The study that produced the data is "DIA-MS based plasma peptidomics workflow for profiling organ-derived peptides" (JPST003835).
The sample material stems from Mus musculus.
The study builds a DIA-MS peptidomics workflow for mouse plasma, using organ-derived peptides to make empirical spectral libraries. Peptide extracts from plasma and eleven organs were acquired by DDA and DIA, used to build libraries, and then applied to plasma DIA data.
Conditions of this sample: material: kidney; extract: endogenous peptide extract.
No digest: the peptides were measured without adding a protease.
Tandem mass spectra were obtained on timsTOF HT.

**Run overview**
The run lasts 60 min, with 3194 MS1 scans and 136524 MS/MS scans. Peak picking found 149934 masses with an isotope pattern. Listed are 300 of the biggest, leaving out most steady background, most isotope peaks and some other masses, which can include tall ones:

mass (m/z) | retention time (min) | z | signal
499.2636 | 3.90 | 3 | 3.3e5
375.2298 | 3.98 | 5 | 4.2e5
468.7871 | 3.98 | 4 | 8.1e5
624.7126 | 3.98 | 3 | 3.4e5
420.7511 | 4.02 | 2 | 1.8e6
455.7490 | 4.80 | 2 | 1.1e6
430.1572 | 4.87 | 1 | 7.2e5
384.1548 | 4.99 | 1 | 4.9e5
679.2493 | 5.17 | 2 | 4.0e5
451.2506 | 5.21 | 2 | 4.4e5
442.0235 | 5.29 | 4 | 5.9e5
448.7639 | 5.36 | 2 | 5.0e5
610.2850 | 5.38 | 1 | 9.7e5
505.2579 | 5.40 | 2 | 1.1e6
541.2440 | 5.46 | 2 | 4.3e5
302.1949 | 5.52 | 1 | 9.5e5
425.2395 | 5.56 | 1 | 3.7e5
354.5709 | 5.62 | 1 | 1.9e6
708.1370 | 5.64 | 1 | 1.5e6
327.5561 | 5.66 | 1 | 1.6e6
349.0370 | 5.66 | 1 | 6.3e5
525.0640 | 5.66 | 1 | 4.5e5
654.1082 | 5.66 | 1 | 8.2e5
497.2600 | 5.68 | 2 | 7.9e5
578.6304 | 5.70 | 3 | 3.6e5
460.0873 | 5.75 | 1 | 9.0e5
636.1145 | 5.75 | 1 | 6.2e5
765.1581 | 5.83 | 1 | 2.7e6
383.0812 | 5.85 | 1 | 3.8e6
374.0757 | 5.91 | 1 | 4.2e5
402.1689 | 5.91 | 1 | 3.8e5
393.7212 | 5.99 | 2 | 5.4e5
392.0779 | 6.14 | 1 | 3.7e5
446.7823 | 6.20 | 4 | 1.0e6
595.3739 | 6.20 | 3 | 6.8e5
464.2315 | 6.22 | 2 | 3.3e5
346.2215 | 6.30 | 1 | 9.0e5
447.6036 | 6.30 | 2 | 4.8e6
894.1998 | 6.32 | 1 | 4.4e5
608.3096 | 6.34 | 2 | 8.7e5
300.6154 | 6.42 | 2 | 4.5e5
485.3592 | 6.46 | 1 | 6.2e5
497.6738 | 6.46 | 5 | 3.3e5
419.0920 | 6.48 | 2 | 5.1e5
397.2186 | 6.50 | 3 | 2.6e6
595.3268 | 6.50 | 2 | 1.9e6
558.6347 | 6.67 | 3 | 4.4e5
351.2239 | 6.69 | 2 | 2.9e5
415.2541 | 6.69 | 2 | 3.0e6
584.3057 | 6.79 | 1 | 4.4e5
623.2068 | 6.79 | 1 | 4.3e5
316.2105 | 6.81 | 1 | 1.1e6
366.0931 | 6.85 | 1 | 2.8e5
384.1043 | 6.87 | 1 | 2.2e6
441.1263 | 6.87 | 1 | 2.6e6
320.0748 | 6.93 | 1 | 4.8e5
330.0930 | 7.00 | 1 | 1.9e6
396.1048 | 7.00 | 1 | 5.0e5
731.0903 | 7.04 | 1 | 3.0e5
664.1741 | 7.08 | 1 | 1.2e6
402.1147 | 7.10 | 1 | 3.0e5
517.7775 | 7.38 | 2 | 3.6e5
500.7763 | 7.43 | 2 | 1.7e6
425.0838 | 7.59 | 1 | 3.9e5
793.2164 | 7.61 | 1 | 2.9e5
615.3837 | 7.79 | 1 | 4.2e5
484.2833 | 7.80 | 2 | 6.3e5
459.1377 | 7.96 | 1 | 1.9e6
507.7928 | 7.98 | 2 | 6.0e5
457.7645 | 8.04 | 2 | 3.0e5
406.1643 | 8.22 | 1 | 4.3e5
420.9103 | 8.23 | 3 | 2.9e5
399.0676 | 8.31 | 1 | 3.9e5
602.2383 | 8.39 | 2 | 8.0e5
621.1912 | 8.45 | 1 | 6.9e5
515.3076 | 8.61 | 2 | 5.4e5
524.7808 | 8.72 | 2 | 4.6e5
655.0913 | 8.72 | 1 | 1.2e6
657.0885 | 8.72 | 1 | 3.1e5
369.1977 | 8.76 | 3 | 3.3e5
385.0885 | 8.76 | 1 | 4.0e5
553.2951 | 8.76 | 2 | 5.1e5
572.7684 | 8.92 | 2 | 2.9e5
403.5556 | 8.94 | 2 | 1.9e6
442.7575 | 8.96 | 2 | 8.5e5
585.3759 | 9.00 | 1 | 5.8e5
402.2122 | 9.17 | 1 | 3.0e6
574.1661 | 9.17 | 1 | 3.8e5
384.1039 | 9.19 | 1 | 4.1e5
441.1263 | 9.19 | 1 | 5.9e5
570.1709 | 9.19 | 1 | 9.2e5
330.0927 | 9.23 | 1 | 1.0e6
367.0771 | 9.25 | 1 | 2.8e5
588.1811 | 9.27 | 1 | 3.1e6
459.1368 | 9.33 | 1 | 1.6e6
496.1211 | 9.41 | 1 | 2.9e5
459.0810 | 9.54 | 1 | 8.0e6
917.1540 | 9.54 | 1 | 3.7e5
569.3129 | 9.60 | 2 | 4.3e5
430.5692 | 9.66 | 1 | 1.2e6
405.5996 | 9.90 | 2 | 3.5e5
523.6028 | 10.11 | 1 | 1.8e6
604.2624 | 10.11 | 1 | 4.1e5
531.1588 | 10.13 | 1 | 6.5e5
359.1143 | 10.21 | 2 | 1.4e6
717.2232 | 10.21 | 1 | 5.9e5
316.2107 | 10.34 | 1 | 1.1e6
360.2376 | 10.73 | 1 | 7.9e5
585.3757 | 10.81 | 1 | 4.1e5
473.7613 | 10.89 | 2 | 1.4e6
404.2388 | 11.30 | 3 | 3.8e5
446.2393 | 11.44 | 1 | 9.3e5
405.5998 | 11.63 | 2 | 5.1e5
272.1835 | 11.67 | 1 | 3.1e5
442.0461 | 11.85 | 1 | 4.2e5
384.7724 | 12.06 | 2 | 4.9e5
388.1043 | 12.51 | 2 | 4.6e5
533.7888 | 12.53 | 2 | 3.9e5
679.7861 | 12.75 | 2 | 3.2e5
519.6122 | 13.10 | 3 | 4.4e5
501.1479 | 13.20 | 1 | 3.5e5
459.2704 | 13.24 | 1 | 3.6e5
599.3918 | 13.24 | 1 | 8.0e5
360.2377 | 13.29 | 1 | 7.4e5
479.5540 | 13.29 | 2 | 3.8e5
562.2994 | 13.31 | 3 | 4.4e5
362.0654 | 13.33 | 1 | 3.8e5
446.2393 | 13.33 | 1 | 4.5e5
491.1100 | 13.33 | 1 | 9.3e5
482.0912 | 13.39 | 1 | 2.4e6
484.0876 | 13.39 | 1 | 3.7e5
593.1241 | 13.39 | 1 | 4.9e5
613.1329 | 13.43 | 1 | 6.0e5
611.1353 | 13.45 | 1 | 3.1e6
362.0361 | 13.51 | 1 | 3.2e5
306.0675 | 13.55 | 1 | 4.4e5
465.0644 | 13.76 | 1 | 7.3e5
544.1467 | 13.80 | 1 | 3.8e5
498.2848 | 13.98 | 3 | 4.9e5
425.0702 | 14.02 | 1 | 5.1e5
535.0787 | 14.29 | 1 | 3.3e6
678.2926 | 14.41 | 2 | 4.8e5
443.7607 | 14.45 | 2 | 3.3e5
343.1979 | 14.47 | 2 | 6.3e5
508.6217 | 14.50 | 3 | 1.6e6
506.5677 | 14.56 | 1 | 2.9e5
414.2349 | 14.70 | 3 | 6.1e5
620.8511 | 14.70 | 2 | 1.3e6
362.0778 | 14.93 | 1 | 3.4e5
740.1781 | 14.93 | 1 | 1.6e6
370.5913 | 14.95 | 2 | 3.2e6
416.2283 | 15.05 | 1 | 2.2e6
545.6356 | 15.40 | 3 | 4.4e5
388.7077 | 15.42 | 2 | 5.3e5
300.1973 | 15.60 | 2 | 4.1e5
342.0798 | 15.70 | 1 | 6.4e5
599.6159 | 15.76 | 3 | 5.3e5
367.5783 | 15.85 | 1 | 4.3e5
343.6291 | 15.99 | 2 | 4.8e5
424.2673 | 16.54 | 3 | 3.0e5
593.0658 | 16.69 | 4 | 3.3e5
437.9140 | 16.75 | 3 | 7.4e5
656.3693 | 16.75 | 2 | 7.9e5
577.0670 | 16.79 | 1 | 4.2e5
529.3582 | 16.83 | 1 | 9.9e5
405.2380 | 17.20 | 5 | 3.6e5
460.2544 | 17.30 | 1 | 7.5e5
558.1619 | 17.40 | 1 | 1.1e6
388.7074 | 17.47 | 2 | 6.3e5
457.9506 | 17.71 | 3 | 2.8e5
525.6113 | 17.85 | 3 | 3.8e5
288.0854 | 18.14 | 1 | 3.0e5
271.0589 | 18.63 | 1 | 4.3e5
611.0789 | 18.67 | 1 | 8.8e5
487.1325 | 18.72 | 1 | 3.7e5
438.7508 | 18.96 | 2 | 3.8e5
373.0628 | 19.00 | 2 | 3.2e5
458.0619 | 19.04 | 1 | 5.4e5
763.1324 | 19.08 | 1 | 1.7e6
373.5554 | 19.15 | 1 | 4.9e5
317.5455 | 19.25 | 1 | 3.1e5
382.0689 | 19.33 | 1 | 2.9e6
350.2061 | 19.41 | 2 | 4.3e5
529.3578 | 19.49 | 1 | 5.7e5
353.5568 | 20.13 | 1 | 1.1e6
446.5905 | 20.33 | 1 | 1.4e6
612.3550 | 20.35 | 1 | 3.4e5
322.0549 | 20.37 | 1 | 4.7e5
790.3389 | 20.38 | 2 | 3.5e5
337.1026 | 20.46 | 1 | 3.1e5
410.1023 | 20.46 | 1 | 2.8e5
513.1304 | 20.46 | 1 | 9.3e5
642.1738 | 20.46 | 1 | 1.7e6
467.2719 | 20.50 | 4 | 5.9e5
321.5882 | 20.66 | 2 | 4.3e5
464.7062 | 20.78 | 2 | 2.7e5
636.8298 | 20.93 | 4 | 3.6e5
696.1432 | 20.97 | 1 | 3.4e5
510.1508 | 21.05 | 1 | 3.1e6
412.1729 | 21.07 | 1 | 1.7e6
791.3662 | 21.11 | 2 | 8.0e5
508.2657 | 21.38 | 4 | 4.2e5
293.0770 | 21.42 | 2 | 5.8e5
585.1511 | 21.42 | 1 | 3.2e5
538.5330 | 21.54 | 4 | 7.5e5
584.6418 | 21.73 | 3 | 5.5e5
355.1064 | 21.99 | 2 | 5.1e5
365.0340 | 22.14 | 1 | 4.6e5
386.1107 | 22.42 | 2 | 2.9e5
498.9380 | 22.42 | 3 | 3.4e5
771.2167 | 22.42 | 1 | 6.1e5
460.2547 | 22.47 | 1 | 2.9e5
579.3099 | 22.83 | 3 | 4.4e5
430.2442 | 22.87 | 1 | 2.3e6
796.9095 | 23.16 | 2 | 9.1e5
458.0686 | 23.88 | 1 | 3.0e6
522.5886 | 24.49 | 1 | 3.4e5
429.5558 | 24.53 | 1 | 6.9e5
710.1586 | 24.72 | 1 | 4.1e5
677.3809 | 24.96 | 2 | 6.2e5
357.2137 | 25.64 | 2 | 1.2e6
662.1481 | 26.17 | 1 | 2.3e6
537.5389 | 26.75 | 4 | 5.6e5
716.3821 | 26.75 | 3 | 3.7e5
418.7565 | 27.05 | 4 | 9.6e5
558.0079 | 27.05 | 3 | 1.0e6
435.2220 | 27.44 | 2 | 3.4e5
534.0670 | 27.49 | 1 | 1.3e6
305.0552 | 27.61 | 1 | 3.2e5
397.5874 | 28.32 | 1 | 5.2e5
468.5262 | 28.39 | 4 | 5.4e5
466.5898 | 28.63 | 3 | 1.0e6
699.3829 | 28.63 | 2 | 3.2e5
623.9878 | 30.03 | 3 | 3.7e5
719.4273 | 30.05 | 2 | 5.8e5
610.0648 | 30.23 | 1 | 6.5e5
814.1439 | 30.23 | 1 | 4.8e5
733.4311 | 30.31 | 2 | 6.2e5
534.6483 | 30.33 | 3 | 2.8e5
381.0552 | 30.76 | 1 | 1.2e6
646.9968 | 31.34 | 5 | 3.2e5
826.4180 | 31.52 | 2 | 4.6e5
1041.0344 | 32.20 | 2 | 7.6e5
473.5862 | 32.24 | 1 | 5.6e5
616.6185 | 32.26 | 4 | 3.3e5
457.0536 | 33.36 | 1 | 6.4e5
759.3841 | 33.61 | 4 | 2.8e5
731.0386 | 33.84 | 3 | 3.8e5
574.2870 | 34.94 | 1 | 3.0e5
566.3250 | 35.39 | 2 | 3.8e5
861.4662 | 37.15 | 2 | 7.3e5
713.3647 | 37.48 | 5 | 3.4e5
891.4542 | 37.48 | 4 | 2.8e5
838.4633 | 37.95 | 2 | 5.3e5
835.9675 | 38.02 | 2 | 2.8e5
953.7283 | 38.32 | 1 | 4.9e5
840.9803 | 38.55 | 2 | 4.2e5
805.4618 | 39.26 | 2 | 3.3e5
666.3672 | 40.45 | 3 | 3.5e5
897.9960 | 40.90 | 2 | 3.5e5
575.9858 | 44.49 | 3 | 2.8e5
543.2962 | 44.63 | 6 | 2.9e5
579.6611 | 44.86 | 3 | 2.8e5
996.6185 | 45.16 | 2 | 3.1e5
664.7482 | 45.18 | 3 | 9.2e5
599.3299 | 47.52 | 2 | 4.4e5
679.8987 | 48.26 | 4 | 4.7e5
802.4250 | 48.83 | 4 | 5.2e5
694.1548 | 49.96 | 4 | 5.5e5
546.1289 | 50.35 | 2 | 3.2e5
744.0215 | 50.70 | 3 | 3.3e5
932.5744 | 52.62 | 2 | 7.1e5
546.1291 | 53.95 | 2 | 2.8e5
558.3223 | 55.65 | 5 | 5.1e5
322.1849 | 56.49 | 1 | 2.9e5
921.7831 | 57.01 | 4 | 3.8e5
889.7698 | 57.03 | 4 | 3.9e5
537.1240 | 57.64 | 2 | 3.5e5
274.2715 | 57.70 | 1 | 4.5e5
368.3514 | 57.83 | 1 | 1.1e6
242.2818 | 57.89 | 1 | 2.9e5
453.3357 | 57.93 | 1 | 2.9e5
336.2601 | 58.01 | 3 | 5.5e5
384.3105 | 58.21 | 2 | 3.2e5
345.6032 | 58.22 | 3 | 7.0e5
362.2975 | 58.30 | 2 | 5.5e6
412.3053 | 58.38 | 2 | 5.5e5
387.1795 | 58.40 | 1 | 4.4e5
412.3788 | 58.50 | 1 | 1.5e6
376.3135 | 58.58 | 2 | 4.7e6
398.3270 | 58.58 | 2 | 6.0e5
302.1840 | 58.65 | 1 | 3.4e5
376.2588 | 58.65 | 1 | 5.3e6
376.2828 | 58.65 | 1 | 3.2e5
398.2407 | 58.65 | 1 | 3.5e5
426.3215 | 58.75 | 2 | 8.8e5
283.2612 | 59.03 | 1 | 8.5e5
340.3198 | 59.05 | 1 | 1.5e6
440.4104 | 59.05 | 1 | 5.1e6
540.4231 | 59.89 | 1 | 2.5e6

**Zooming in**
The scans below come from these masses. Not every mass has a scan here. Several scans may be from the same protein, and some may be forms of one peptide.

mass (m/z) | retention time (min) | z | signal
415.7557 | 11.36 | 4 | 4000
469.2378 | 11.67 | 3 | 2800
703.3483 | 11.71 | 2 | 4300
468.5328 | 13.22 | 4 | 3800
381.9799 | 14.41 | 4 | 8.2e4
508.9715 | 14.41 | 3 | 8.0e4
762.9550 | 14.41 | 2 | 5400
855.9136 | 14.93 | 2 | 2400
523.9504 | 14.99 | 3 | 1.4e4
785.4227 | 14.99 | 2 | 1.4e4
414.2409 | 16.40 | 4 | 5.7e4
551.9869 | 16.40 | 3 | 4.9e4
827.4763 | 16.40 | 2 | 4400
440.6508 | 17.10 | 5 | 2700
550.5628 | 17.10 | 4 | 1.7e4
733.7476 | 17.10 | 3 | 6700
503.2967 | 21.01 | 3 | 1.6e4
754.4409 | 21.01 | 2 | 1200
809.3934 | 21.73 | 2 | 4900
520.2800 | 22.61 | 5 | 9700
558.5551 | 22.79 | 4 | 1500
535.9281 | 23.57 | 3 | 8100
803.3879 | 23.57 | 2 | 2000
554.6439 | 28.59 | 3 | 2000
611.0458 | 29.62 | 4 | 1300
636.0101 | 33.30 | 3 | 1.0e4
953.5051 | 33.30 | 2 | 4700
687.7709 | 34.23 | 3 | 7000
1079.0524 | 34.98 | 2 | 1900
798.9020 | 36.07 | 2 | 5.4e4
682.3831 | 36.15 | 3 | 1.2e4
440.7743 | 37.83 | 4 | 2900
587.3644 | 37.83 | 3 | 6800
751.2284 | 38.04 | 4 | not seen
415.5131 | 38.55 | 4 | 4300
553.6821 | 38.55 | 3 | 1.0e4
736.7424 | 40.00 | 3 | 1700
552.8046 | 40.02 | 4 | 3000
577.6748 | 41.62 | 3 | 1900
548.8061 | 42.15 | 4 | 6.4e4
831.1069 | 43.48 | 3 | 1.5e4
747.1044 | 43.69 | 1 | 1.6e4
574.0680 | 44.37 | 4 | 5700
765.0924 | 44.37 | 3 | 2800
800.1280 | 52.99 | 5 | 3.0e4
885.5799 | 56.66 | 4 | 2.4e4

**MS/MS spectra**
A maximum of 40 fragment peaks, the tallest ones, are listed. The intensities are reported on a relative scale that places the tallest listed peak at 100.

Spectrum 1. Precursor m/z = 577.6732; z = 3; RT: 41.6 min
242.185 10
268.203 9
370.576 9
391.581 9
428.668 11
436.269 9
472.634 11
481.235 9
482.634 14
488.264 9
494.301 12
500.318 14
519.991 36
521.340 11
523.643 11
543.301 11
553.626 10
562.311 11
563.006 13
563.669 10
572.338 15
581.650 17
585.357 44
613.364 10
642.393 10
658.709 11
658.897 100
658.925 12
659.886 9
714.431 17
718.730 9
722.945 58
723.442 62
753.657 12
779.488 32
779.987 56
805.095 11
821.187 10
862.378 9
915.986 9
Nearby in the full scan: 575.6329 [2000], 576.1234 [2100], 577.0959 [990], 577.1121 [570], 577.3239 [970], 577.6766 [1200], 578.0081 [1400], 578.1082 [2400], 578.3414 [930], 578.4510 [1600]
Peak labels: 519.99: y14^3, 521.34: y10^2, 543.30: b9-H2O^2, 562.31: b4, 585.36: y11^2, 658.90: y12^2, 714.43: y13-NH3^2, 722.95: y13^2, 723.44: y13^2+i, 779.49: y14^2, 779.99: y14^2+i
What it could be: {"(ac)-MLKFQTVRGGLRLLG": "high, 90%"}
Protein: Pyruvate carboxylase, mitochondrial (Pc, Q05920)

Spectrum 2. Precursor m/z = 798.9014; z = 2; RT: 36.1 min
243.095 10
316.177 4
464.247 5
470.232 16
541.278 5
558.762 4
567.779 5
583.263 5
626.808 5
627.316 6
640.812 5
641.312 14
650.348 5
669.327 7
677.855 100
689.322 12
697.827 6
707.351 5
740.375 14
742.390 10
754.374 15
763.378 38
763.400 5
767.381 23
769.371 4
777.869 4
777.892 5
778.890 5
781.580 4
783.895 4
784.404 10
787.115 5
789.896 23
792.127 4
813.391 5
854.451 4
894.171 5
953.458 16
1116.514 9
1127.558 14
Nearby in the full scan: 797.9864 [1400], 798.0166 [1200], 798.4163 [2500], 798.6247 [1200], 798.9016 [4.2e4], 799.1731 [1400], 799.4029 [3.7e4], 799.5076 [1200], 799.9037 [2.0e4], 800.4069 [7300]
Peak labels: 243.10: b2, 464.25: y5, 470.23: b4, 541.28: b5, 558.76: b9-NH3^2, 627.32: y6, 640.81: b10^2, 669.33: b11^2, 677.86: y12^2, 689.32: b12-NH3^2, 697.83: b12^2, 742.39: y13^2, 754.37: b13^2, 767.38: b7-NH3, 784.40: b7, 789.90: precursor-H2O^2, 813.39: y7, 953.46: b8-NH3, 1116.51: b9-NH3, 1127.56: y10
What it could be: {"(ac)-AEARASRWYFGGLA": "very high, 99%"}
Protein: Mitochondrial dicarboxylate carrier (Slc25a10, Q9QZD8)

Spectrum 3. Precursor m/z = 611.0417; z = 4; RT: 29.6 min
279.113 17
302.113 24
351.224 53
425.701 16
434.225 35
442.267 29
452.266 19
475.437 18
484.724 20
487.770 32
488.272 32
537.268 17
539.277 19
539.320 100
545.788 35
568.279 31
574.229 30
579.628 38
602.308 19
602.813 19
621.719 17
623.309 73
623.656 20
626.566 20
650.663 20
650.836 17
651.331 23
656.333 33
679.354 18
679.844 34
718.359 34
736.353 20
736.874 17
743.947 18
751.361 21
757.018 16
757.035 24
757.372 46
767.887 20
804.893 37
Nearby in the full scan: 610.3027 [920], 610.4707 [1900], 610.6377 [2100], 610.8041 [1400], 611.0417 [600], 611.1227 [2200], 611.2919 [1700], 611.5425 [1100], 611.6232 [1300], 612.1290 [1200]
Peak labels: 351.22: y6^2, 434.23: y12^3, 487.77: y9^2, 488.27: y9^2+i, 574.23: b4, 579.63: y16^3, 602.31: y11^2, 602.81: y11^2+i, 623.31: y17^3, 650.84: y12^2, 656.33: y18^3, 679.35: y13^2, 718.36: y19^3, 736.35: y14^2, 804.89: y15^2
What it could be: {"(ac)-MDWVMKHNGPNDASDGTVRLR": "very high, 99%"}
Protein: Heterogeneous nuclear ribonucleoprotein H3 (Hnrnph3, D3Z3N4)

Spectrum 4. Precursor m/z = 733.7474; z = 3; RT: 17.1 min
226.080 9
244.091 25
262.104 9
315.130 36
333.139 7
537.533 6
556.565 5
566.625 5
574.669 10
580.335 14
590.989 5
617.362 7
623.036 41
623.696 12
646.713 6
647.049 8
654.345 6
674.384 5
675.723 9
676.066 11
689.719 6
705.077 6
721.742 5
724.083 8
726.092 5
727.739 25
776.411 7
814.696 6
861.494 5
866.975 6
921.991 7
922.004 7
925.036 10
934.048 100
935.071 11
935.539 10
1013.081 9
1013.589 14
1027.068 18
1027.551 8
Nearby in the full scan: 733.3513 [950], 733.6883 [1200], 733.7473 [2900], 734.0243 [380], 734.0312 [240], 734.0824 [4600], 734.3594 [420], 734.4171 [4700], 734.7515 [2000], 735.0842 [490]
Peak labels: 244.09: b3-H2O, 262.10: b3, 315.13: b4-H2O, 333.14: b4, 646.71: y17^3, 647.05: y17^3+i, 675.72: y18^3, 727.74: precursor-H2O^3, 776.41: b15^2, 921.99: b17^2, 925.04: y16-H2O^2, 934.05: y16^2, 1013.08: y18^2, 1013.59: y18^2+i, 1027.07: b19^2
What it could be: {"SSSAPVASPNVRRLEYKPIK": "high, 90%"}
Protein: Pyruvate carboxylase, mitochondrial (Pc, Q05920)

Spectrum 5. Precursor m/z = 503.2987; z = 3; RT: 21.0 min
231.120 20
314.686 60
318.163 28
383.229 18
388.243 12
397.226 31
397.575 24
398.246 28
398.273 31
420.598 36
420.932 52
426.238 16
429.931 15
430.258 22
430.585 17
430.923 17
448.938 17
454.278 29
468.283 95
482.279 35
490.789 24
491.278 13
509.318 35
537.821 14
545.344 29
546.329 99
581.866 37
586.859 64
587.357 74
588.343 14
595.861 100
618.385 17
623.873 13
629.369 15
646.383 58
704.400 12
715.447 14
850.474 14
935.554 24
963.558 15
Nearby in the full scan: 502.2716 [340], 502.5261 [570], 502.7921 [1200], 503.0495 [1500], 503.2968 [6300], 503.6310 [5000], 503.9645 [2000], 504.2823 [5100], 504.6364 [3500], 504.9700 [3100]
Peak labels: 314.69: b5-H2O^2, 318.16: y3, 397.23: b6^2, 398.27: int GIKV, 482.28: b8^2, 491.28: y9-H2O^2, 509.32: b4, 537.82: b9-NH3^2, 546.33: b9^2, 586.86: b10-H2O^2, 587.36: b10-NH3^2, 595.86: b10^2, 618.39: a5, 646.38: b5, 715.45: y7, 850.47: b7, 935.55: a8, 963.56: b8
What it could be: {"(pyro)-QLRKHFGIKVPTT": "very high, 99%"}
Protein: Mitochondrial dicarboxylate carrier (Slc25a10, Q9QZD8)

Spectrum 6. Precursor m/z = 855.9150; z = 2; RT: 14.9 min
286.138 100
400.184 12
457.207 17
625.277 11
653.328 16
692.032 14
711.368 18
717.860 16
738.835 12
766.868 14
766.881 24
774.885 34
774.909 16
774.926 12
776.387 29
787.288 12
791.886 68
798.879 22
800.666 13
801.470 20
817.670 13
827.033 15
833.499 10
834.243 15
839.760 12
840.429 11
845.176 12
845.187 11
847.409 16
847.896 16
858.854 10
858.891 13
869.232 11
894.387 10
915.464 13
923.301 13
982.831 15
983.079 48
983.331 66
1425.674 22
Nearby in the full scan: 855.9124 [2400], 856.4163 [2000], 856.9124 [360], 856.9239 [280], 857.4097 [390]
Peak labels: no assignments
What it could be: none found

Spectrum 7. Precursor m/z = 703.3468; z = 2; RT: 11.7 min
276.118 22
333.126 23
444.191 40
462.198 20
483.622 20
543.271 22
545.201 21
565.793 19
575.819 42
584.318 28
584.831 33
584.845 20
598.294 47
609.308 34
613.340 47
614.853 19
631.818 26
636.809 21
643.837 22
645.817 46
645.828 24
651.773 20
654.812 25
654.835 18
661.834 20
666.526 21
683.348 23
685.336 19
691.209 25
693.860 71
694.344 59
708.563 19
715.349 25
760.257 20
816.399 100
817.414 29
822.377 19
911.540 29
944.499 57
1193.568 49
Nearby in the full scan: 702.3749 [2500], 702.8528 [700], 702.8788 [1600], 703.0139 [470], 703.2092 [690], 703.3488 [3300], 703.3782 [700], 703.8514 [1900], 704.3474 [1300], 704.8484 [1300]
Peak labels: 276.12: b3, 444.19: b4-H2O, 462.20: b4, 565.79: y9^2, 584.32: y5, 609.31: y10^2, 636.81: b11-H2O^2, 645.82: b11^2, 694.34: precursor-H2O^2, 715.35: y6, 816.40: y7, 822.38: b7, 944.50: y8, 1193.57: b10
What it could be: {"STSWKTMRQSPP": "very high, 99%"}
Protein: Ferroptosis suppressor protein 1 (Aifm2, Q8BUE4)

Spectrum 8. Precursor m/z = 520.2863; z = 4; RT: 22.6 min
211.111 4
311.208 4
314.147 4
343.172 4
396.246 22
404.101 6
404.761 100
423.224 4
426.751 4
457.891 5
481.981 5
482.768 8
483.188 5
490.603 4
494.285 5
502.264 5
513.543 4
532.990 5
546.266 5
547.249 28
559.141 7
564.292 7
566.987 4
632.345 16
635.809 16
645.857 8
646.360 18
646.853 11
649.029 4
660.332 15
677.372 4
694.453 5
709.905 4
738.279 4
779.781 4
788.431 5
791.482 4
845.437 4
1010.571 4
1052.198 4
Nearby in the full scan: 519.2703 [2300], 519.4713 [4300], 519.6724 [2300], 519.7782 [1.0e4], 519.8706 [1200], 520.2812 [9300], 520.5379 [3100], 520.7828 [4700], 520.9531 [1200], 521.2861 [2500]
Peak labels: 314.15: b3-NH3, 396.25: y7-NH3^2, 404.76: y7^2, 423.22: b8^2, 483.19: int GFYD, 547.25: b5, 635.81: b11^2, 645.86: y11^2, 660.33: b6, 709.91: y12^2, 788.43: b7, 791.48: y7-NH3, 845.44: b8
What it could be: {"SSRSEIKGFYDPPRRLLG": "high, 90%"}
Protein: Heterogeneous nuclear ribonucleoprotein H3 (Hnrnph3, D3Z3N4)

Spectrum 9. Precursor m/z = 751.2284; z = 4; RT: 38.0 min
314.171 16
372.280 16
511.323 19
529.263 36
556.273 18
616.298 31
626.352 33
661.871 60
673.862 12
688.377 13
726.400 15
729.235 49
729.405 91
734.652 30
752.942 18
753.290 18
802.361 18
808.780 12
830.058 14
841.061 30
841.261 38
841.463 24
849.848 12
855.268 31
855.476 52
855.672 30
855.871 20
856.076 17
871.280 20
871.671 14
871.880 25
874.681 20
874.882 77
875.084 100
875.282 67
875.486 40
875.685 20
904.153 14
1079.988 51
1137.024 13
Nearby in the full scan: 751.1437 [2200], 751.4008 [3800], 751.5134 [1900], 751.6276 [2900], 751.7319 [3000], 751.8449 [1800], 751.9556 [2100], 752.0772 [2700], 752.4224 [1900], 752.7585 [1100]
Peak labels: no assignments
What it could be: unidentified

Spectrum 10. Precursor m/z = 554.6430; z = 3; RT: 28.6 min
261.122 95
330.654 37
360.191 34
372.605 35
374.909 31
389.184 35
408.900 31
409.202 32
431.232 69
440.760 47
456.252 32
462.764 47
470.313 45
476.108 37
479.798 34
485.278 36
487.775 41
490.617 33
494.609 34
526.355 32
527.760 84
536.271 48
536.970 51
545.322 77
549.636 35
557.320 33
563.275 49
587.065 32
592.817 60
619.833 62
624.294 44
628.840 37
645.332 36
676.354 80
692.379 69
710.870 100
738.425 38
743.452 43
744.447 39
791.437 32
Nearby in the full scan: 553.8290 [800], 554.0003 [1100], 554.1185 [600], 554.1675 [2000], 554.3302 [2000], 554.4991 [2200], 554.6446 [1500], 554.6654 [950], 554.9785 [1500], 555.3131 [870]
Peak labels: 440.76: b8^2, 692.38: b12^2, 710.87: y12^2, 743.45: b7
What it could be: {"KIAPYVAHNFNKLF": "high, 85%"}
Protein: Pyruvate carboxylase, mitochondrial (Pc, Q05920)

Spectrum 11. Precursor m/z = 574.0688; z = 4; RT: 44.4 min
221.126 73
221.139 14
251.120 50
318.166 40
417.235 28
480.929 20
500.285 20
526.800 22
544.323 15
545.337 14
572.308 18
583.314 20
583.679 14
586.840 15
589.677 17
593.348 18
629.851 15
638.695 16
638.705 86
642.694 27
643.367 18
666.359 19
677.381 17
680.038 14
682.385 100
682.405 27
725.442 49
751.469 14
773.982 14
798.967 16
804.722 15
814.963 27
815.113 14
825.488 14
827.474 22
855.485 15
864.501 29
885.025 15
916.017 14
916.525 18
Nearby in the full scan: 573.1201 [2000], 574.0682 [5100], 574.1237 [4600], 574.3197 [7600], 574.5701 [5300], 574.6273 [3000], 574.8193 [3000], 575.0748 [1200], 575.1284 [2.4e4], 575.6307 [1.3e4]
Peak labels: 221.13: a2, 318.17: y3, 417.24: y4, 500.29: y9^2, 545.34: y5, 589.68: y15^3, 638.71: y16^3, 682.39: y17^3, 827.47: y14^2
What it could be: {"TFMFLEQLRKHFGIKVPTT": "high, 90%"}
Protein: Mitochondrial dicarboxylate carrier (Slc25a10, Q9QZD8)

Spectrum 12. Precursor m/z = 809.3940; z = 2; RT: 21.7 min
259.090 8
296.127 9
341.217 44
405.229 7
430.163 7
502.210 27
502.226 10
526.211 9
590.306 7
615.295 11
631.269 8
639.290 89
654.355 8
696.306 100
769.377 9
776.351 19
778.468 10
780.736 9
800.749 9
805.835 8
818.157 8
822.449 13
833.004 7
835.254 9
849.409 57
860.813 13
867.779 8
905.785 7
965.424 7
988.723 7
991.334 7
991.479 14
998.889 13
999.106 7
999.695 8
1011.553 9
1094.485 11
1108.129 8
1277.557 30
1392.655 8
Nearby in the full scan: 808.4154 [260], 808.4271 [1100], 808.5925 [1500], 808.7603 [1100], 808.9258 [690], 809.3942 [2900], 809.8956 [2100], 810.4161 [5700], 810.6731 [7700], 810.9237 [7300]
Peak labels: 259.09: y2-H2O, 341.22: b3, 502.21: y4, 526.21: int PSEDP, 615.30: y5, 639.29: y11^2, 654.36: b6, 696.31: y12^2, 769.38: b7, 849.41: y7, 1277.56: y11
What it could be: {"IINPSEDPHLPQEE": "high, 90%"}
Protein: 2-oxoisovalerate dehydrogenase subunit alpha, mitochondrial (Bckdha, P50136)

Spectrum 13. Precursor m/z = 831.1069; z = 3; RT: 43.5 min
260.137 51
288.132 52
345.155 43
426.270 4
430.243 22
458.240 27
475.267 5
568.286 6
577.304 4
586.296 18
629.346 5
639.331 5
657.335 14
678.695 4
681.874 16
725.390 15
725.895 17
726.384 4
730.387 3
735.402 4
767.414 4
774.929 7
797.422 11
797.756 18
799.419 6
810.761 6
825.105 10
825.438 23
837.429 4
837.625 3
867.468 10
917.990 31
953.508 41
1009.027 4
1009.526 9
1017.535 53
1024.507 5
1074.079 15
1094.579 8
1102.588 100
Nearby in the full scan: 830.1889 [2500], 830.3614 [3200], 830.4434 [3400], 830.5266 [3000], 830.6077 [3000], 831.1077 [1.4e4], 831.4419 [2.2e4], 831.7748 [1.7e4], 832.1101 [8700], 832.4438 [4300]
Peak labels: 260.14: a2, 288.13: b2, 345.16: b3, 426.27: int SPLK, 430.24: a4, 458.24: b4, 568.29: b5-H2O, 586.30: b5, 639.33: b6-H2O, 657.34: b6, 681.87: y12^2, 725.39: y13^2, 725.90: b14-NH3^2, 767.41: y7, 774.93: y14^2, 797.42: y22^3, 797.76: y22^3+i, 825.11: precursor-H2O^3, 825.44: precursor-H2O^3+i, 867.47: y16^2, 917.99: y17^2, 953.51: y18^2, 1009.03: y19-NH3^2, 1009.53: y19-NH3^2+i, 1017.54: y19^2, 1024.51: y9, 1074.08: y20^2, 1102.59: y21^2
What it could be: {"TWGLQATNAVSPLKEQIMAFASK": "very high, 99%"}
Protein: Ubiquinone biosynthesis monooxygenase COQ6, mitochondrial (Coq6, Q8R1S0)

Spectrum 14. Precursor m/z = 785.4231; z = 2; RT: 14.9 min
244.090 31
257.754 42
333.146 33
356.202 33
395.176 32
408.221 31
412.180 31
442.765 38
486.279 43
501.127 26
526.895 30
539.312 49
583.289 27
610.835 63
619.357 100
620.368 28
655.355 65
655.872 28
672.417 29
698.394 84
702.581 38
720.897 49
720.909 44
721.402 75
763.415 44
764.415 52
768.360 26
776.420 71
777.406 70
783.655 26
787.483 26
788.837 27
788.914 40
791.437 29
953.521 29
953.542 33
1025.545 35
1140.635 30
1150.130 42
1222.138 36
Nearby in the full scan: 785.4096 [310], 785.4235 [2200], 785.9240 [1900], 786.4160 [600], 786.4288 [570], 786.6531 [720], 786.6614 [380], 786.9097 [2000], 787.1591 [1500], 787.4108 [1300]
Compared with scan 4, this peptide measures about 629.39 Da lighter. The peaks in common include that scan's b4. Shifted by that mass, divided by the ion's charge: that scan's y16^2 to 619.36 (y11^2 here), y18^2 to 698.39 (y13^2 here).
Peak labels: 244.09: b3-H2O, 333.15: b4, 412.18: b5-H2O, 610.84: y11-NH3^2, 619.36: y11^2, 655.36: b13^2, 672.42: y5, 698.39: y13^2, 776.42: precursor-H2O^2, 953.52: y8-NH3
What it could be: {"SSSAPVASPNVRRLE": "high, 90%"}
Protein: Pyruvate carboxylase, mitochondrial (Pc, Q05920)

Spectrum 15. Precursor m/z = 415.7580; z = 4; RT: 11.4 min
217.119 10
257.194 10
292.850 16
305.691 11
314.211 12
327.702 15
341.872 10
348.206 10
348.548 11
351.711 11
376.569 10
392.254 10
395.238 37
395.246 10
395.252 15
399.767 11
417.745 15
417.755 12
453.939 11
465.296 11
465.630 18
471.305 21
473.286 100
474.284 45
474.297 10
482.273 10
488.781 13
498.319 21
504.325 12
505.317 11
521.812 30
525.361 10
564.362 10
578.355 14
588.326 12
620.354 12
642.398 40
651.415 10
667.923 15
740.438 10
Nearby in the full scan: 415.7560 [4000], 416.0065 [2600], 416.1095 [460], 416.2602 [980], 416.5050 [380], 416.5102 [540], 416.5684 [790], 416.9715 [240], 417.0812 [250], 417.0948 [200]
Peak labels: 327.70: b5^2, 348.21: b8^3, 395.25: b3-NH3, 471.31: b11^3, 473.29: b7^2, 504.33: b12^3, 505.32: y4, 521.81: b8^2, 525.36: b4, 578.36: b9^2, 642.40: b10^2
What it could be: {"VRRLEYKPIKKVM": "very high, 99%"}
Protein: Pyruvate carboxylase, mitochondrial (Pc, Q05920)

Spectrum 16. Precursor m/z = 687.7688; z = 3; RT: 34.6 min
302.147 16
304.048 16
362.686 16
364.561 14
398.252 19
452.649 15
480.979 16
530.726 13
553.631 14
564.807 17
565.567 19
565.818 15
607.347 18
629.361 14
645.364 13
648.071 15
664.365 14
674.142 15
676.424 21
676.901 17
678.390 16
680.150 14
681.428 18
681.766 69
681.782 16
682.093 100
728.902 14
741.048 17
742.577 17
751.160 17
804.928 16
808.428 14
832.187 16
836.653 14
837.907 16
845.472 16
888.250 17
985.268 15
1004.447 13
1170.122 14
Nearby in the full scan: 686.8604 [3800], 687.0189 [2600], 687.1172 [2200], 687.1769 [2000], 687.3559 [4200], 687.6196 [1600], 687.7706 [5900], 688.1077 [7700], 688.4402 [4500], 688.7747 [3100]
Peak labels: no assignments
What it could be: unassigned

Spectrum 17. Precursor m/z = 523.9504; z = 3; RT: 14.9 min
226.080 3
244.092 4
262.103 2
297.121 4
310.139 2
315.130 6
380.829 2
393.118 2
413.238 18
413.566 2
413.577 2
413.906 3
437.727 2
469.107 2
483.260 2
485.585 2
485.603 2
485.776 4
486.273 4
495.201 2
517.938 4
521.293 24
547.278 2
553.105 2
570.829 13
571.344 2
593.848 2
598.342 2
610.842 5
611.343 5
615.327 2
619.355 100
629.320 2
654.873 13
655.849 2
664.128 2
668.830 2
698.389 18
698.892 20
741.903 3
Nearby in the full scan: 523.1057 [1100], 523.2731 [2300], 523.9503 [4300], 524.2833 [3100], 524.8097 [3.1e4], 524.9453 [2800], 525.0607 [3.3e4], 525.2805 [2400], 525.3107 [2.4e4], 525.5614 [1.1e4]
Against scan 4, this peptide measures about 629.39 Da lighter. Recurring here: scan 4's b3. Shifted by that mass, divided by the ion's charge: that scan's y16^2 to 619.36 (y11^2 here), y18^2 to 698.39 (y13^2 here).
Peak labels: 244.09: b3-H2O, 262.10: b3, 315.13: b4-H2O, 485.78: y8^2, 486.27: y8^2+i, 521.29: y9^2, 570.83: y10^2, 610.84: y11-NH3^2, 611.34: y11-NH3^2+i, 619.36: y11^2, 654.87: y12^2, 698.39: y13^2, 698.89: y13^2+i, 741.90: y14^2
What it could be: {"SSSAPVASPNVRRLE": "very high, 99%"}
Protein: Pyruvate carboxylase, mitochondrial (Pc, Q05920)

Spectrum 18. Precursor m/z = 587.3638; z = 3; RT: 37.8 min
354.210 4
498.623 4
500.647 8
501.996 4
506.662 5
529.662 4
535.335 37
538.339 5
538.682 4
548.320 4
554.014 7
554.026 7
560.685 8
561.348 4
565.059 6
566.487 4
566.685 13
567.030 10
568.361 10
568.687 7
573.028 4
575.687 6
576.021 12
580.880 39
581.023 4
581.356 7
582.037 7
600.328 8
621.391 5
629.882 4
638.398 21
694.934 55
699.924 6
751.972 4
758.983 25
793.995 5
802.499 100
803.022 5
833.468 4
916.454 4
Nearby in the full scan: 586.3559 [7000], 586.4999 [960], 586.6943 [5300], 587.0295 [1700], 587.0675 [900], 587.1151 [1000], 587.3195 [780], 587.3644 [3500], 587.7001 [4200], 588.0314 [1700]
Peak labels: 354.21: b4-H2O, 535.34: y13^3, 568.36: y14^3, 580.88: y9^2, 581.36: precursor-H2O^3, 629.88: y10-NH3^2, 638.40: y10^2, 694.93: y11^2, 758.98: y12^2, 802.50: y13^2
What it could be: {"GVSKLDILYRRLLLT": "high, 90%"}
Protein: Protein ABHD18 (Abhd18, Q8C1A9)

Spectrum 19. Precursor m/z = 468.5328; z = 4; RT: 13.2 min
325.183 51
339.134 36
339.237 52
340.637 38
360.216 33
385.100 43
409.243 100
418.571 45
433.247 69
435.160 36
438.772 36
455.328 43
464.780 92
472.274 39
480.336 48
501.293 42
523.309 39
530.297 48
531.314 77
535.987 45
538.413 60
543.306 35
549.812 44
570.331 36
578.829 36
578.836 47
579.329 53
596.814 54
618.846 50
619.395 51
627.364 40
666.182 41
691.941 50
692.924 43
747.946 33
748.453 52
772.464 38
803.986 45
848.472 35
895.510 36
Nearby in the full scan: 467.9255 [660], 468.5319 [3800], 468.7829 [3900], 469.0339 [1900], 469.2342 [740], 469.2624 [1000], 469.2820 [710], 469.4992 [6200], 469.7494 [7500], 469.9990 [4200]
Compared with scan 15, the neutral mass is about 211.10 Da heavier. Moved by the same mass, divided by the ion's charge: scan 15's b5^2 to 433.25 (b7^2 here), b7^2 to 578.84 (b9^2 here), b8^2 to 627.36 (b10^2 here), b8^3 to 418.57 (b10^3 here), b10^2 to 747.95 (b12^2 here).
Peak labels: 339.24: int KPI, 360.22: b6-NH3^2, 418.57: b10^3, 433.25: b7^2, 570.33: b9-NH3^2, 578.84: b9^2, 618.85: b10-NH3^2, 627.36: b10^2, 747.95: b12^2, 748.45: b12^2+i, 772.46: y12-NH3^2, 848.47: b7-NH3
What it could be: {"PNVRRLEYKPIKKVM": "moderate, 75%"}
Protein: Pyruvate carboxylase, mitochondrial (Pc, Q05920), if the peptide is right

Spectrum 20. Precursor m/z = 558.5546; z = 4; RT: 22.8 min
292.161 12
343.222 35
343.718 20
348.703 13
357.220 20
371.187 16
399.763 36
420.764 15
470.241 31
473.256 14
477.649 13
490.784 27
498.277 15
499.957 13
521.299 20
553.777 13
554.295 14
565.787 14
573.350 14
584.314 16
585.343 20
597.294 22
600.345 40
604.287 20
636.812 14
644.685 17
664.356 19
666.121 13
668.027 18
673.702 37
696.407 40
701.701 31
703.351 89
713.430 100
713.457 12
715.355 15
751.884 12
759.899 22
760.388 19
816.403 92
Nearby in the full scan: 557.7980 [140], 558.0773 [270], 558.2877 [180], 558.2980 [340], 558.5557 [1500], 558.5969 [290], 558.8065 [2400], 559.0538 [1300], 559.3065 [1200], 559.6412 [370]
Against scan 7, the neutral mass is about 825.51 Da heavier. The peaks in common include scan 7's y5, y6, y7 and y9^2.
Peak labels: 292.16: b5-NH3^2, 348.70: b6-NH3^2, 357.22: b6^2, 470.24: b4-NH3, 554.30: precursor-NH3^4, 565.79: y9^2, 584.31: y5, 600.35: b5, 644.69: b16^3, 673.70: b17^3, 696.41: b6-NH3, 701.70: y18^3, 703.35: y12^2, 713.43: b6, 715.36: y6, 759.90: y13^2, 816.40: y7
What it could be: {"KSRDLLISTSWKTMRQSPP": "very high, 99%"}
Protein: Ferroptosis suppressor protein 1 (Aifm2, Q8BUE4)

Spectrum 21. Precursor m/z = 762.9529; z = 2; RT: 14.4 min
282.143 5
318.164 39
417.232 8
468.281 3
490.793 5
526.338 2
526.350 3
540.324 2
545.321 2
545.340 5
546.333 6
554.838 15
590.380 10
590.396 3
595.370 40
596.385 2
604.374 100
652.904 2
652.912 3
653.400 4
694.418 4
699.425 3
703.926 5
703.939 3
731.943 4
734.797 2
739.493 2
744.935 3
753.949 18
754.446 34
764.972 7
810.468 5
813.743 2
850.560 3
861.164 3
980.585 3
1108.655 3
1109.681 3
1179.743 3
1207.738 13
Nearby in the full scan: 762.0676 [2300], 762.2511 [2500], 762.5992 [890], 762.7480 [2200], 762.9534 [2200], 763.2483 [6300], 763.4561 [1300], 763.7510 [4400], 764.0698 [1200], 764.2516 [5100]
Against scan 5, this peptide measures about 17.02 Da heavier. The peaks in common include that scan's y3. Moved by the same mass, divided by the ion's charge: scan 5's b8 to 980.59, b8^2 to 490.79, b9^2 to 554.84, b10^2 to 604.37.
Peak labels: 318.16: y3, 417.23: y4, 490.79: b8^2, 526.35: b4, 545.32: y5, 546.33: b9-NH3^2, 554.84: b9^2, 595.37: b10-H2O^2, 604.37: b10^2, 652.90: b11^2, 694.42: b12-H2O^2, 753.95: precursor-H2O^2, 754.45: precursor-NH3^2, 810.47: b6, 980.59: b8, 1108.66: b9, 1179.74: a10, 1207.74: b10
What it could be: {"QLRKHFGIKVPTT": "very high, 99%"}
Protein: Mitochondrial dicarboxylate carrier (Slc25a10, Q9QZD8)

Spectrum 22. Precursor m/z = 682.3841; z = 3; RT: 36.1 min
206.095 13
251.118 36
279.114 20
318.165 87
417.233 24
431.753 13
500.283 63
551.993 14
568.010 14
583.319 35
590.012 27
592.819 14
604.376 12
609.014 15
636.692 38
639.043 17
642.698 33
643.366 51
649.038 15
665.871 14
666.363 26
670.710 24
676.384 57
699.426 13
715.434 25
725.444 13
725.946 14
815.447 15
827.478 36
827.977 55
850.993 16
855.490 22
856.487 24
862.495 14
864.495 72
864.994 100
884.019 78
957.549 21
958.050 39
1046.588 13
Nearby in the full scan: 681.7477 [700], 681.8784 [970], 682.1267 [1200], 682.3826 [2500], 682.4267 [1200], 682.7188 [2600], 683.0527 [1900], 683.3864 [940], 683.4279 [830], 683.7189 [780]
Compared with scan 11, this peptide measures about 248.12 Da lighter. The peaks in common include scan 11's y3, y4, y9^2 and y14^2.
Peak labels: 251.12: a2, 279.11: b2, 318.17: y3, 417.23: y4, 431.75: y8^2, 500.28: y9^2, 583.32: b9-H2O^2, 665.87: b10^2, 676.38: precursor-H2O^3, 715.43: y7, 827.48: y14^2, 827.98: y14^2+i, 855.49: b14-H2O^2, 862.50: y8, 864.50: b14^2, 864.99: b14^2+i, 884.02: y15^2, 957.55: y16^2, 958.05: y16^2+i, 1046.59: b8
What it could be: {"MFLEQLRKHFGIKVPTT": "very high, 99%"}
Protein: Mitochondrial dicarboxylate carrier (Slc25a10, Q9QZD8)

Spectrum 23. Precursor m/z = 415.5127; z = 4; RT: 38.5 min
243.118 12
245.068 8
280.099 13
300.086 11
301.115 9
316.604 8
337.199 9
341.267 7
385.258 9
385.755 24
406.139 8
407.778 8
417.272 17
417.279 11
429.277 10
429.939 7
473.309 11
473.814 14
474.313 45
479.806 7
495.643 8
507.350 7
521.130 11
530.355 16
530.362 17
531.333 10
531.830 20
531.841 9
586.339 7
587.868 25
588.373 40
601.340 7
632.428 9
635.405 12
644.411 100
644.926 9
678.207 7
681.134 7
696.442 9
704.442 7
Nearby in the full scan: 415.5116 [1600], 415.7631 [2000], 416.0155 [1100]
Relative to scan 18, this peptide measures about 101.05 Da lighter. Moved by the same mass, divided by the ion's charge: scan 18's y9^2 to 530.36 (y8^2 here), y10^2 to 587.87 (y9^2 here), y11^2 to 644.41 (y10^2 here).
Peak labels: 417.27: y6^2, 429.94: y10^3, 473.81: y7^2, 530.36: y8^2, 587.87: y9^2, 635.41: y10-H2O^2, 644.41: y10^2
What it could be: {"GVSKLDILYRRLLL": "high, 90%"}
Protein: Protein ABHD18 (Abhd18, Q8C1A9)

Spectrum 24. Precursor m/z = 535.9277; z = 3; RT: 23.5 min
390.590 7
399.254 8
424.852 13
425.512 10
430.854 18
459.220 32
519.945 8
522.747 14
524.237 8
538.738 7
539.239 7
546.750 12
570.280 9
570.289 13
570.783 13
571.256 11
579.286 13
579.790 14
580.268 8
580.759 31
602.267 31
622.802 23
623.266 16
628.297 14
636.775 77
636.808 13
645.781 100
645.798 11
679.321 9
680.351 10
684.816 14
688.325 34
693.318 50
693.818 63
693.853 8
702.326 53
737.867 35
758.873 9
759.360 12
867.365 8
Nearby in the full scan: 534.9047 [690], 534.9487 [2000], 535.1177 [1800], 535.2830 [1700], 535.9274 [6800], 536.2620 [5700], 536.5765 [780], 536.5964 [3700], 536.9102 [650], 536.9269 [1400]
Peak labels: 570.78: y10-NH3^2, 602.27: b10^2, 636.78: b11-H2O^2, 645.78: b11^2, 680.35: y12^2, 693.32: b12-H2O^2, 693.82: b12-NH3^2, 702.33: b12^2, 737.87: y13^2, 758.87: b13^2, 867.37: b7
What it could be: {"MDTTFRDAHQSLLA": "very high, 99%"}
Protein: Pyruvate carboxylase, mitochondrial (Pc, Q05920)

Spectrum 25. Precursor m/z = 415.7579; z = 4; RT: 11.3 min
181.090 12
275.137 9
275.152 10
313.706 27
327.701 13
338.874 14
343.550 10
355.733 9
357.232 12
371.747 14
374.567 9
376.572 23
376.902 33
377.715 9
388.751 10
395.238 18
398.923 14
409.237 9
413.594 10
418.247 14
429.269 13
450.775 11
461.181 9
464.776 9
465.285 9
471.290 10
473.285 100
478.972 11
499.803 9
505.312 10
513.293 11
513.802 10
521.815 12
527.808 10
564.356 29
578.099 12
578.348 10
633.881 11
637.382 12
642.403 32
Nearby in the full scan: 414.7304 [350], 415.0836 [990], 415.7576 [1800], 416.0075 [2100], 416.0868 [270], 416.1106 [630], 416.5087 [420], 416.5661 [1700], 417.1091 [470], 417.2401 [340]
Same precursor as scan 15 and at about the same time. Shared peaks include scan 15's b5^2, b7^2, b8^2, b9^2, b10^2 and y4.
Peak labels: 327.70: b5^2, 409.24: b6^2, 464.78: b7-NH3^2, 473.29: b7^2, 505.31: y4, 513.29: b8-NH3^2, 521.82: b8^2, 578.35: b9^2, 633.88: b10-NH3^2, 637.38: b5-NH3, 642.40: b10^2
What it could be: {"VRRLEYKPIKKVM": "very high, 99%"}
Protein: Pyruvate carboxylase, mitochondrial (Pc, Q05920)

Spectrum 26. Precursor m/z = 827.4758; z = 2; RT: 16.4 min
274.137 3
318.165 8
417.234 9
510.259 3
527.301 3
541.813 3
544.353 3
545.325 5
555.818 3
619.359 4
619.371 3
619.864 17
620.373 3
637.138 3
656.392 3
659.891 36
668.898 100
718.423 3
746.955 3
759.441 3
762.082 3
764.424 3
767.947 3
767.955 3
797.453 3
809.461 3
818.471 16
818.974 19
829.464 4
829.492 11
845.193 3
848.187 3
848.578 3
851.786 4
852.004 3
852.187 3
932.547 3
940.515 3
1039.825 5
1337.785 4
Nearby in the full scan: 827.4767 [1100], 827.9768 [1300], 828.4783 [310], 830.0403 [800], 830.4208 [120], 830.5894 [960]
Against scan 21, the neutral mass is about 129.05 Da heavier. Recurring here: scan 21's y3, y4 and y5. Shifted by that mass, divided by the ion's charge: that scan's b9^2 to 619.36 (b10^2 here), b10^2 to 668.90 (b11^2 here).
Peak labels: 318.17: y3, 417.23: y4, 510.26: b4-NH3, 527.30: b4, 545.33: y5, 555.82: y10-NH3^2, 619.36: b10^2, 659.89: b11-H2O^2, 668.90: b11^2, 759.44: b13-NH3^2, 767.95: b13^2, 818.47: precursor-H2O^2, 818.97: precursor-NH3^2
What it could be: {"EQLRKHFGIKVPTT": "high, 90%"}
Protein: Mitochondrial dicarboxylate carrier (Slc25a10, Q9QZD8)

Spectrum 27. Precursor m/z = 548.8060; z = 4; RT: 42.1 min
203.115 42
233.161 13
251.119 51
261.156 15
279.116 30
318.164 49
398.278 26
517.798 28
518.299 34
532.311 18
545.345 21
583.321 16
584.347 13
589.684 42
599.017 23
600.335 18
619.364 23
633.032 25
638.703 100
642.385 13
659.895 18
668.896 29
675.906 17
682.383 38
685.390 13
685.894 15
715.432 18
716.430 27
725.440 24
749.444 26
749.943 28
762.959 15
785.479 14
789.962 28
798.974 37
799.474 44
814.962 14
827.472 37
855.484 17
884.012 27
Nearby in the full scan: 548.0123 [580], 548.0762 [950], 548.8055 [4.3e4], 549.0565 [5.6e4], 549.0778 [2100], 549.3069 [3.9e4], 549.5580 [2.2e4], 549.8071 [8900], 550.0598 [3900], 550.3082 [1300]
Compared with scan 11, this peptide measures about 101.05 Da lighter. Recurring here: that scan's y3, y14^2, y15^3, y16^3 and y17^3.
Peak labels: 251.12: a2, 279.12: b2, 318.16: y3, 398.28: int GIKV, 589.68: y15^3, 638.70: y16^3, 642.39: y11^2, 682.38: y17^3, 715.43: y7, 762.96: y13^2, 827.47: y14^2, 884.01: y15^2
What it could be: {"FMFLEQLRKHFGIKVPTT": "high, 90%"}
Protein: Mitochondrial dicarboxylate carrier (Slc25a10, Q9QZD8)

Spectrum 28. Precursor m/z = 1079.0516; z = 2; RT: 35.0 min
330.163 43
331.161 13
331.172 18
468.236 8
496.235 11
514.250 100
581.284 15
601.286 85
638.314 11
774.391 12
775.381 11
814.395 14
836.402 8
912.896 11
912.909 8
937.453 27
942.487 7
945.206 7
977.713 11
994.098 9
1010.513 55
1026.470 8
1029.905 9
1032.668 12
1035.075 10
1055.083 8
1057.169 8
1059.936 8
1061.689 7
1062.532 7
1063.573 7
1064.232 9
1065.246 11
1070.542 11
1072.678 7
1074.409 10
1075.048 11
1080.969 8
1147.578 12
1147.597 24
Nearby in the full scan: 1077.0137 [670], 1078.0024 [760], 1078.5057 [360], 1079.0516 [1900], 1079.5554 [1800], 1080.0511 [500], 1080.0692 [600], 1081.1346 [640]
Peak labels: 330.16: y3, 496.24: y5-H2O, 514.25: y5, 581.28: b5, 601.29: y6, 638.31: b6, 814.40: y8, 836.40: b8, 937.45: b9, 1010.51: y10, 1070.54: precursor-NH3^2, 1147.60: b11
What it could be: {"HVMVNGPTTPIPVNVSPSPVD": "high, 90%"}
Protein: Pyruvate carboxylase, mitochondrial (Pc, Q05920)

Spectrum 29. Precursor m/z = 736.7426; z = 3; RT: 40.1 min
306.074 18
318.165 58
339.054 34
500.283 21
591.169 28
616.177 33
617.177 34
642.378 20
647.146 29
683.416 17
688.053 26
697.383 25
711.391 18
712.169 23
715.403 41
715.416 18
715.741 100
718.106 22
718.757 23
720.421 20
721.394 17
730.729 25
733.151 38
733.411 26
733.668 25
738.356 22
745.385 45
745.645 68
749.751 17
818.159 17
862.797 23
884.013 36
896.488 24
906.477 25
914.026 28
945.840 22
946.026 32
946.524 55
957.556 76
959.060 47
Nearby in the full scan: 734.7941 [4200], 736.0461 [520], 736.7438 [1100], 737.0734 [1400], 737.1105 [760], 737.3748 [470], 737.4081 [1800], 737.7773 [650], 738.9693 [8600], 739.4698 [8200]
Compared with scan 27, the neutral mass is about 16.01 Da heavier. Recurring here: that scan's y3, y11^2 and y15^2.
Peak labels: 318.17: y3, 500.28: y9^2, 642.38: y11^2, 715.40: precursor-CH4SO^3, 715.74: precursor-CH4SO^3+i, 730.73: precursor-H2O^3, 884.01: y15^2, 896.49: b14^2, 946.03: b15^2, 946.52: b15^2+i, 957.56: y16^2
What it could be: {"FM(ox)FLEQLRKHFGIKVPTT": "high, 90%"}
Protein: Mitochondrial dicarboxylate carrier (Slc25a10, Q9QZD8)

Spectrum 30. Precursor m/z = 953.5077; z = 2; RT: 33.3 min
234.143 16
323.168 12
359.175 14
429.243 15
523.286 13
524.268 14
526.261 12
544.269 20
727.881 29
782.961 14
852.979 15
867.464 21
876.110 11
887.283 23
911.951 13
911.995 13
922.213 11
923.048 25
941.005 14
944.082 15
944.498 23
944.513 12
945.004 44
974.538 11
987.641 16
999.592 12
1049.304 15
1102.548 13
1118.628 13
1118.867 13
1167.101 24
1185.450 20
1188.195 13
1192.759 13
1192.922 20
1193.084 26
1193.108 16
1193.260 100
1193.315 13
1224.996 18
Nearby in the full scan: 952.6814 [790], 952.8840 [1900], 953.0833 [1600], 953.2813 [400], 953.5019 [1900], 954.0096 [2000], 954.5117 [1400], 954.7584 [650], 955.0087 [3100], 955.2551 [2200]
Peak labels: 234.14: y2, 523.29: y5, 526.26: b6-H2O, 544.27: b6, 727.88: b14^2, 867.46: y16^2, 944.50: precursor-H2O^2, 945.00: precursor-NH3^2
What it could be: {"ATNAVSPLKEQIMAFASK": "high, 90%"}
Protein: Ubiquinone biosynthesis monooxygenase COQ6, mitochondrial (Coq6, Q8R1S0)

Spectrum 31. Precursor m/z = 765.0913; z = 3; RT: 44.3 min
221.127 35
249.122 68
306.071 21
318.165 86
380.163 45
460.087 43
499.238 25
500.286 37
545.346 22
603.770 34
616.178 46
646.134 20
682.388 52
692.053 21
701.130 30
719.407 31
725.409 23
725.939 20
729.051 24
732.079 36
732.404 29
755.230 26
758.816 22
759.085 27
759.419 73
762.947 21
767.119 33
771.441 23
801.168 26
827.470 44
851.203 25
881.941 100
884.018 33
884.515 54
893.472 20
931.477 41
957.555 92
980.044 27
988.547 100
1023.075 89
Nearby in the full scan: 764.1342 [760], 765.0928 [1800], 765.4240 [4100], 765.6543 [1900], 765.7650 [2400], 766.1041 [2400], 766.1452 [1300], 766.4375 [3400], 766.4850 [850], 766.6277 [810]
The same neutral mass as scan 11, at another charge and at about the same time. Shared peaks include that scan's y3, y9^2 and y14^2.
Peak labels: 221.13: a2, 249.12: b2, 318.17: y3, 380.16: b3, 500.29: y9^2, 759.09: precursor-H2O^3, 759.42: precursor-NH3^3, 762.95: y13^2, 827.47: y14^2, 884.02: y15^2, 884.52: y15^2+i, 957.56: y16^2, 980.04: b16-NH3^2, 988.55: b16^2, 1023.08: y17^2
What it could be: {"TFMFLEQLRKHFGIKVPTT": "high, 90%"}
Protein: Mitochondrial dicarboxylate carrier (Slc25a10, Q9QZD8)

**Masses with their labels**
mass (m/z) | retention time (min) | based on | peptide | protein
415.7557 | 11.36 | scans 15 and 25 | VRRLEYKPIKKVM | Pc
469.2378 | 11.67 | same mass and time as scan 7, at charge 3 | STSWKTMRQSPP | Aifm2
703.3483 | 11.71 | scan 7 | STSWKTMRQSPP | Aifm2
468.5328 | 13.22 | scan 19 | PNVRRLEYKPIKKVM (uncertain) | Pc, if the peptide is right
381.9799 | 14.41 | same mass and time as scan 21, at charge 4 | QLRKHFGIKVPTT | Slc25a10
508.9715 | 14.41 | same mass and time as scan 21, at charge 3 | QLRKHFGIKVPTT | Slc25a10
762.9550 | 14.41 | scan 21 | QLRKHFGIKVPTT | Slc25a10
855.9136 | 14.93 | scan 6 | unlabelled | -
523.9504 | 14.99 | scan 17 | SSSAPVASPNVRRLE | Pc
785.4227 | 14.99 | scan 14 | SSSAPVASPNVRRLE | Pc
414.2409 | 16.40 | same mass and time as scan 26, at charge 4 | EQLRKHFGIKVPTT | Slc25a10
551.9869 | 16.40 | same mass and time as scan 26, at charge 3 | EQLRKHFGIKVPTT | Slc25a10
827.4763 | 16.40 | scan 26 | EQLRKHFGIKVPTT | Slc25a10
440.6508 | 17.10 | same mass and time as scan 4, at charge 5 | SSSAPVASPNVRRLEYKPIK | Pc
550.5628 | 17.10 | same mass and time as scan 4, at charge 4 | SSSAPVASPNVRRLEYKPIK | Pc
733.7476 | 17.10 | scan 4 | SSSAPVASPNVRRLEYKPIK | Pc
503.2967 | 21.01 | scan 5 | (pyro)-QLRKHFGIKVPTT | Slc25a10
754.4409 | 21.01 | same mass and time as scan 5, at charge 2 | (pyro)-QLRKHFGIKVPTT | Slc25a10
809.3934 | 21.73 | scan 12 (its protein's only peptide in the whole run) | IINPSEDPHLPQEE | Bckdha (rests on one peptide)
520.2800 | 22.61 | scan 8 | SSRSEIKGFYDPPRRLLG | Hnrnph3
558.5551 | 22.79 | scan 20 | KSRDLLISTSWKTMRQSPP | Aifm2
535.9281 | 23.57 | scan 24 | MDTTFRDAHQSLLA | Pc
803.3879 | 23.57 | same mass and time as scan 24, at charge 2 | MDTTFRDAHQSLLA | Pc
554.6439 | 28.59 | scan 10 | KIAPYVAHNFNKLF | Pc
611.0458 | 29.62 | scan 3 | (ac)-MDWVMKHNGPNDASDGTVRLR | Hnrnph3
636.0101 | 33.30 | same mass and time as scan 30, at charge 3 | ATNAVSPLKEQIMAFASK | Coq6
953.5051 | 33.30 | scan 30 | ATNAVSPLKEQIMAFASK | Coq6
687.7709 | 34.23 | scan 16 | unlabelled | -
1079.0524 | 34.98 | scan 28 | HVMVNGPTTPIPVNVSPSPVD | Pc
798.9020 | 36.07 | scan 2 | (ac)-AEARASRWYFGGLA | Slc25a10
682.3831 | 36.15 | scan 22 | MFLEQLRKHFGIKVPTT | Slc25a10
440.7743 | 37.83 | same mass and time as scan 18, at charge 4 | GVSKLDILYRRLLLT | Abhd18
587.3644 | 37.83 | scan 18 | GVSKLDILYRRLLLT | Abhd18
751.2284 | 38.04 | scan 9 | unlabelled | -
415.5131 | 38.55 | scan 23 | GVSKLDILYRRLLL | Abhd18
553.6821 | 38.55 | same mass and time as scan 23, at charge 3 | GVSKLDILYRRLLL | Abhd18
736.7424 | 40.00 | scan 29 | FM(ox)FLEQLRKHFGIKVPTT | Slc25a10
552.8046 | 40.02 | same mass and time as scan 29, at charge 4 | FM(ox)FLEQLRKHFGIKVPTT | Slc25a10
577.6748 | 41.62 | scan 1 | (ac)-MLKFQTVRGGLRLLG | Pc
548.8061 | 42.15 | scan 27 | FMFLEQLRKHFGIKVPTT | Slc25a10
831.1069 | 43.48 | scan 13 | TWGLQATNAVSPLKEQIMAFASK | Coq6
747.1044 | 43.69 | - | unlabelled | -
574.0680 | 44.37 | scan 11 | TFMFLEQLRKHFGIKVPTT | Slc25a10
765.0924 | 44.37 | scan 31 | TFMFLEQLRKHFGIKVPTT | Slc25a10
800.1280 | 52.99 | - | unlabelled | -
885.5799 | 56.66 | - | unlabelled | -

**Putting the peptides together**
- Scans 1, 4, 10, 14, 15, 17, 24, 25 and 28: 7 peptides of Pyruvate carboxylase, mitochondrial (Pc, Q05920). These scans cover residues 1-15, 19-41, 506-526, 566-579 and 589-602 of its 1178 residues. Scan 19 may belong here too.
- Scans 2, 5, 11, 21, 22, 26, 27, 29 and 31: 6 peptides of Mitochondrial dicarboxylate carrier (Slc25a10, Q9QZD8). These scans cover residues 2-15 and 269-287 of its 287 residues.
- Scans 3 and 8: 2 peptides of Heterogeneous nuclear ribonucleoprotein H3 (Hnrnph3, D3Z3N4). These scans cover residues 1-21 and 91-108 of its 346 residues.
- Scans 7 and 20: 2 peptides of Ferroptosis suppressor protein 1 (Aifm2, Q8BUE4). These scans cover residues 355-373 of its 373 residues.
- Scans 13 and 30: 2 peptides of Ubiquinone biosynthesis monooxygenase COQ6, mitochondrial (Coq6, Q8R1S0). These scans cover residues 454-476 of its 476 residues.
- Scans 18 and 23: 2 peptides of Protein ABHD18 (Abhd18, Q8C1A9). These scans cover residues 2-16 of its 464 residues.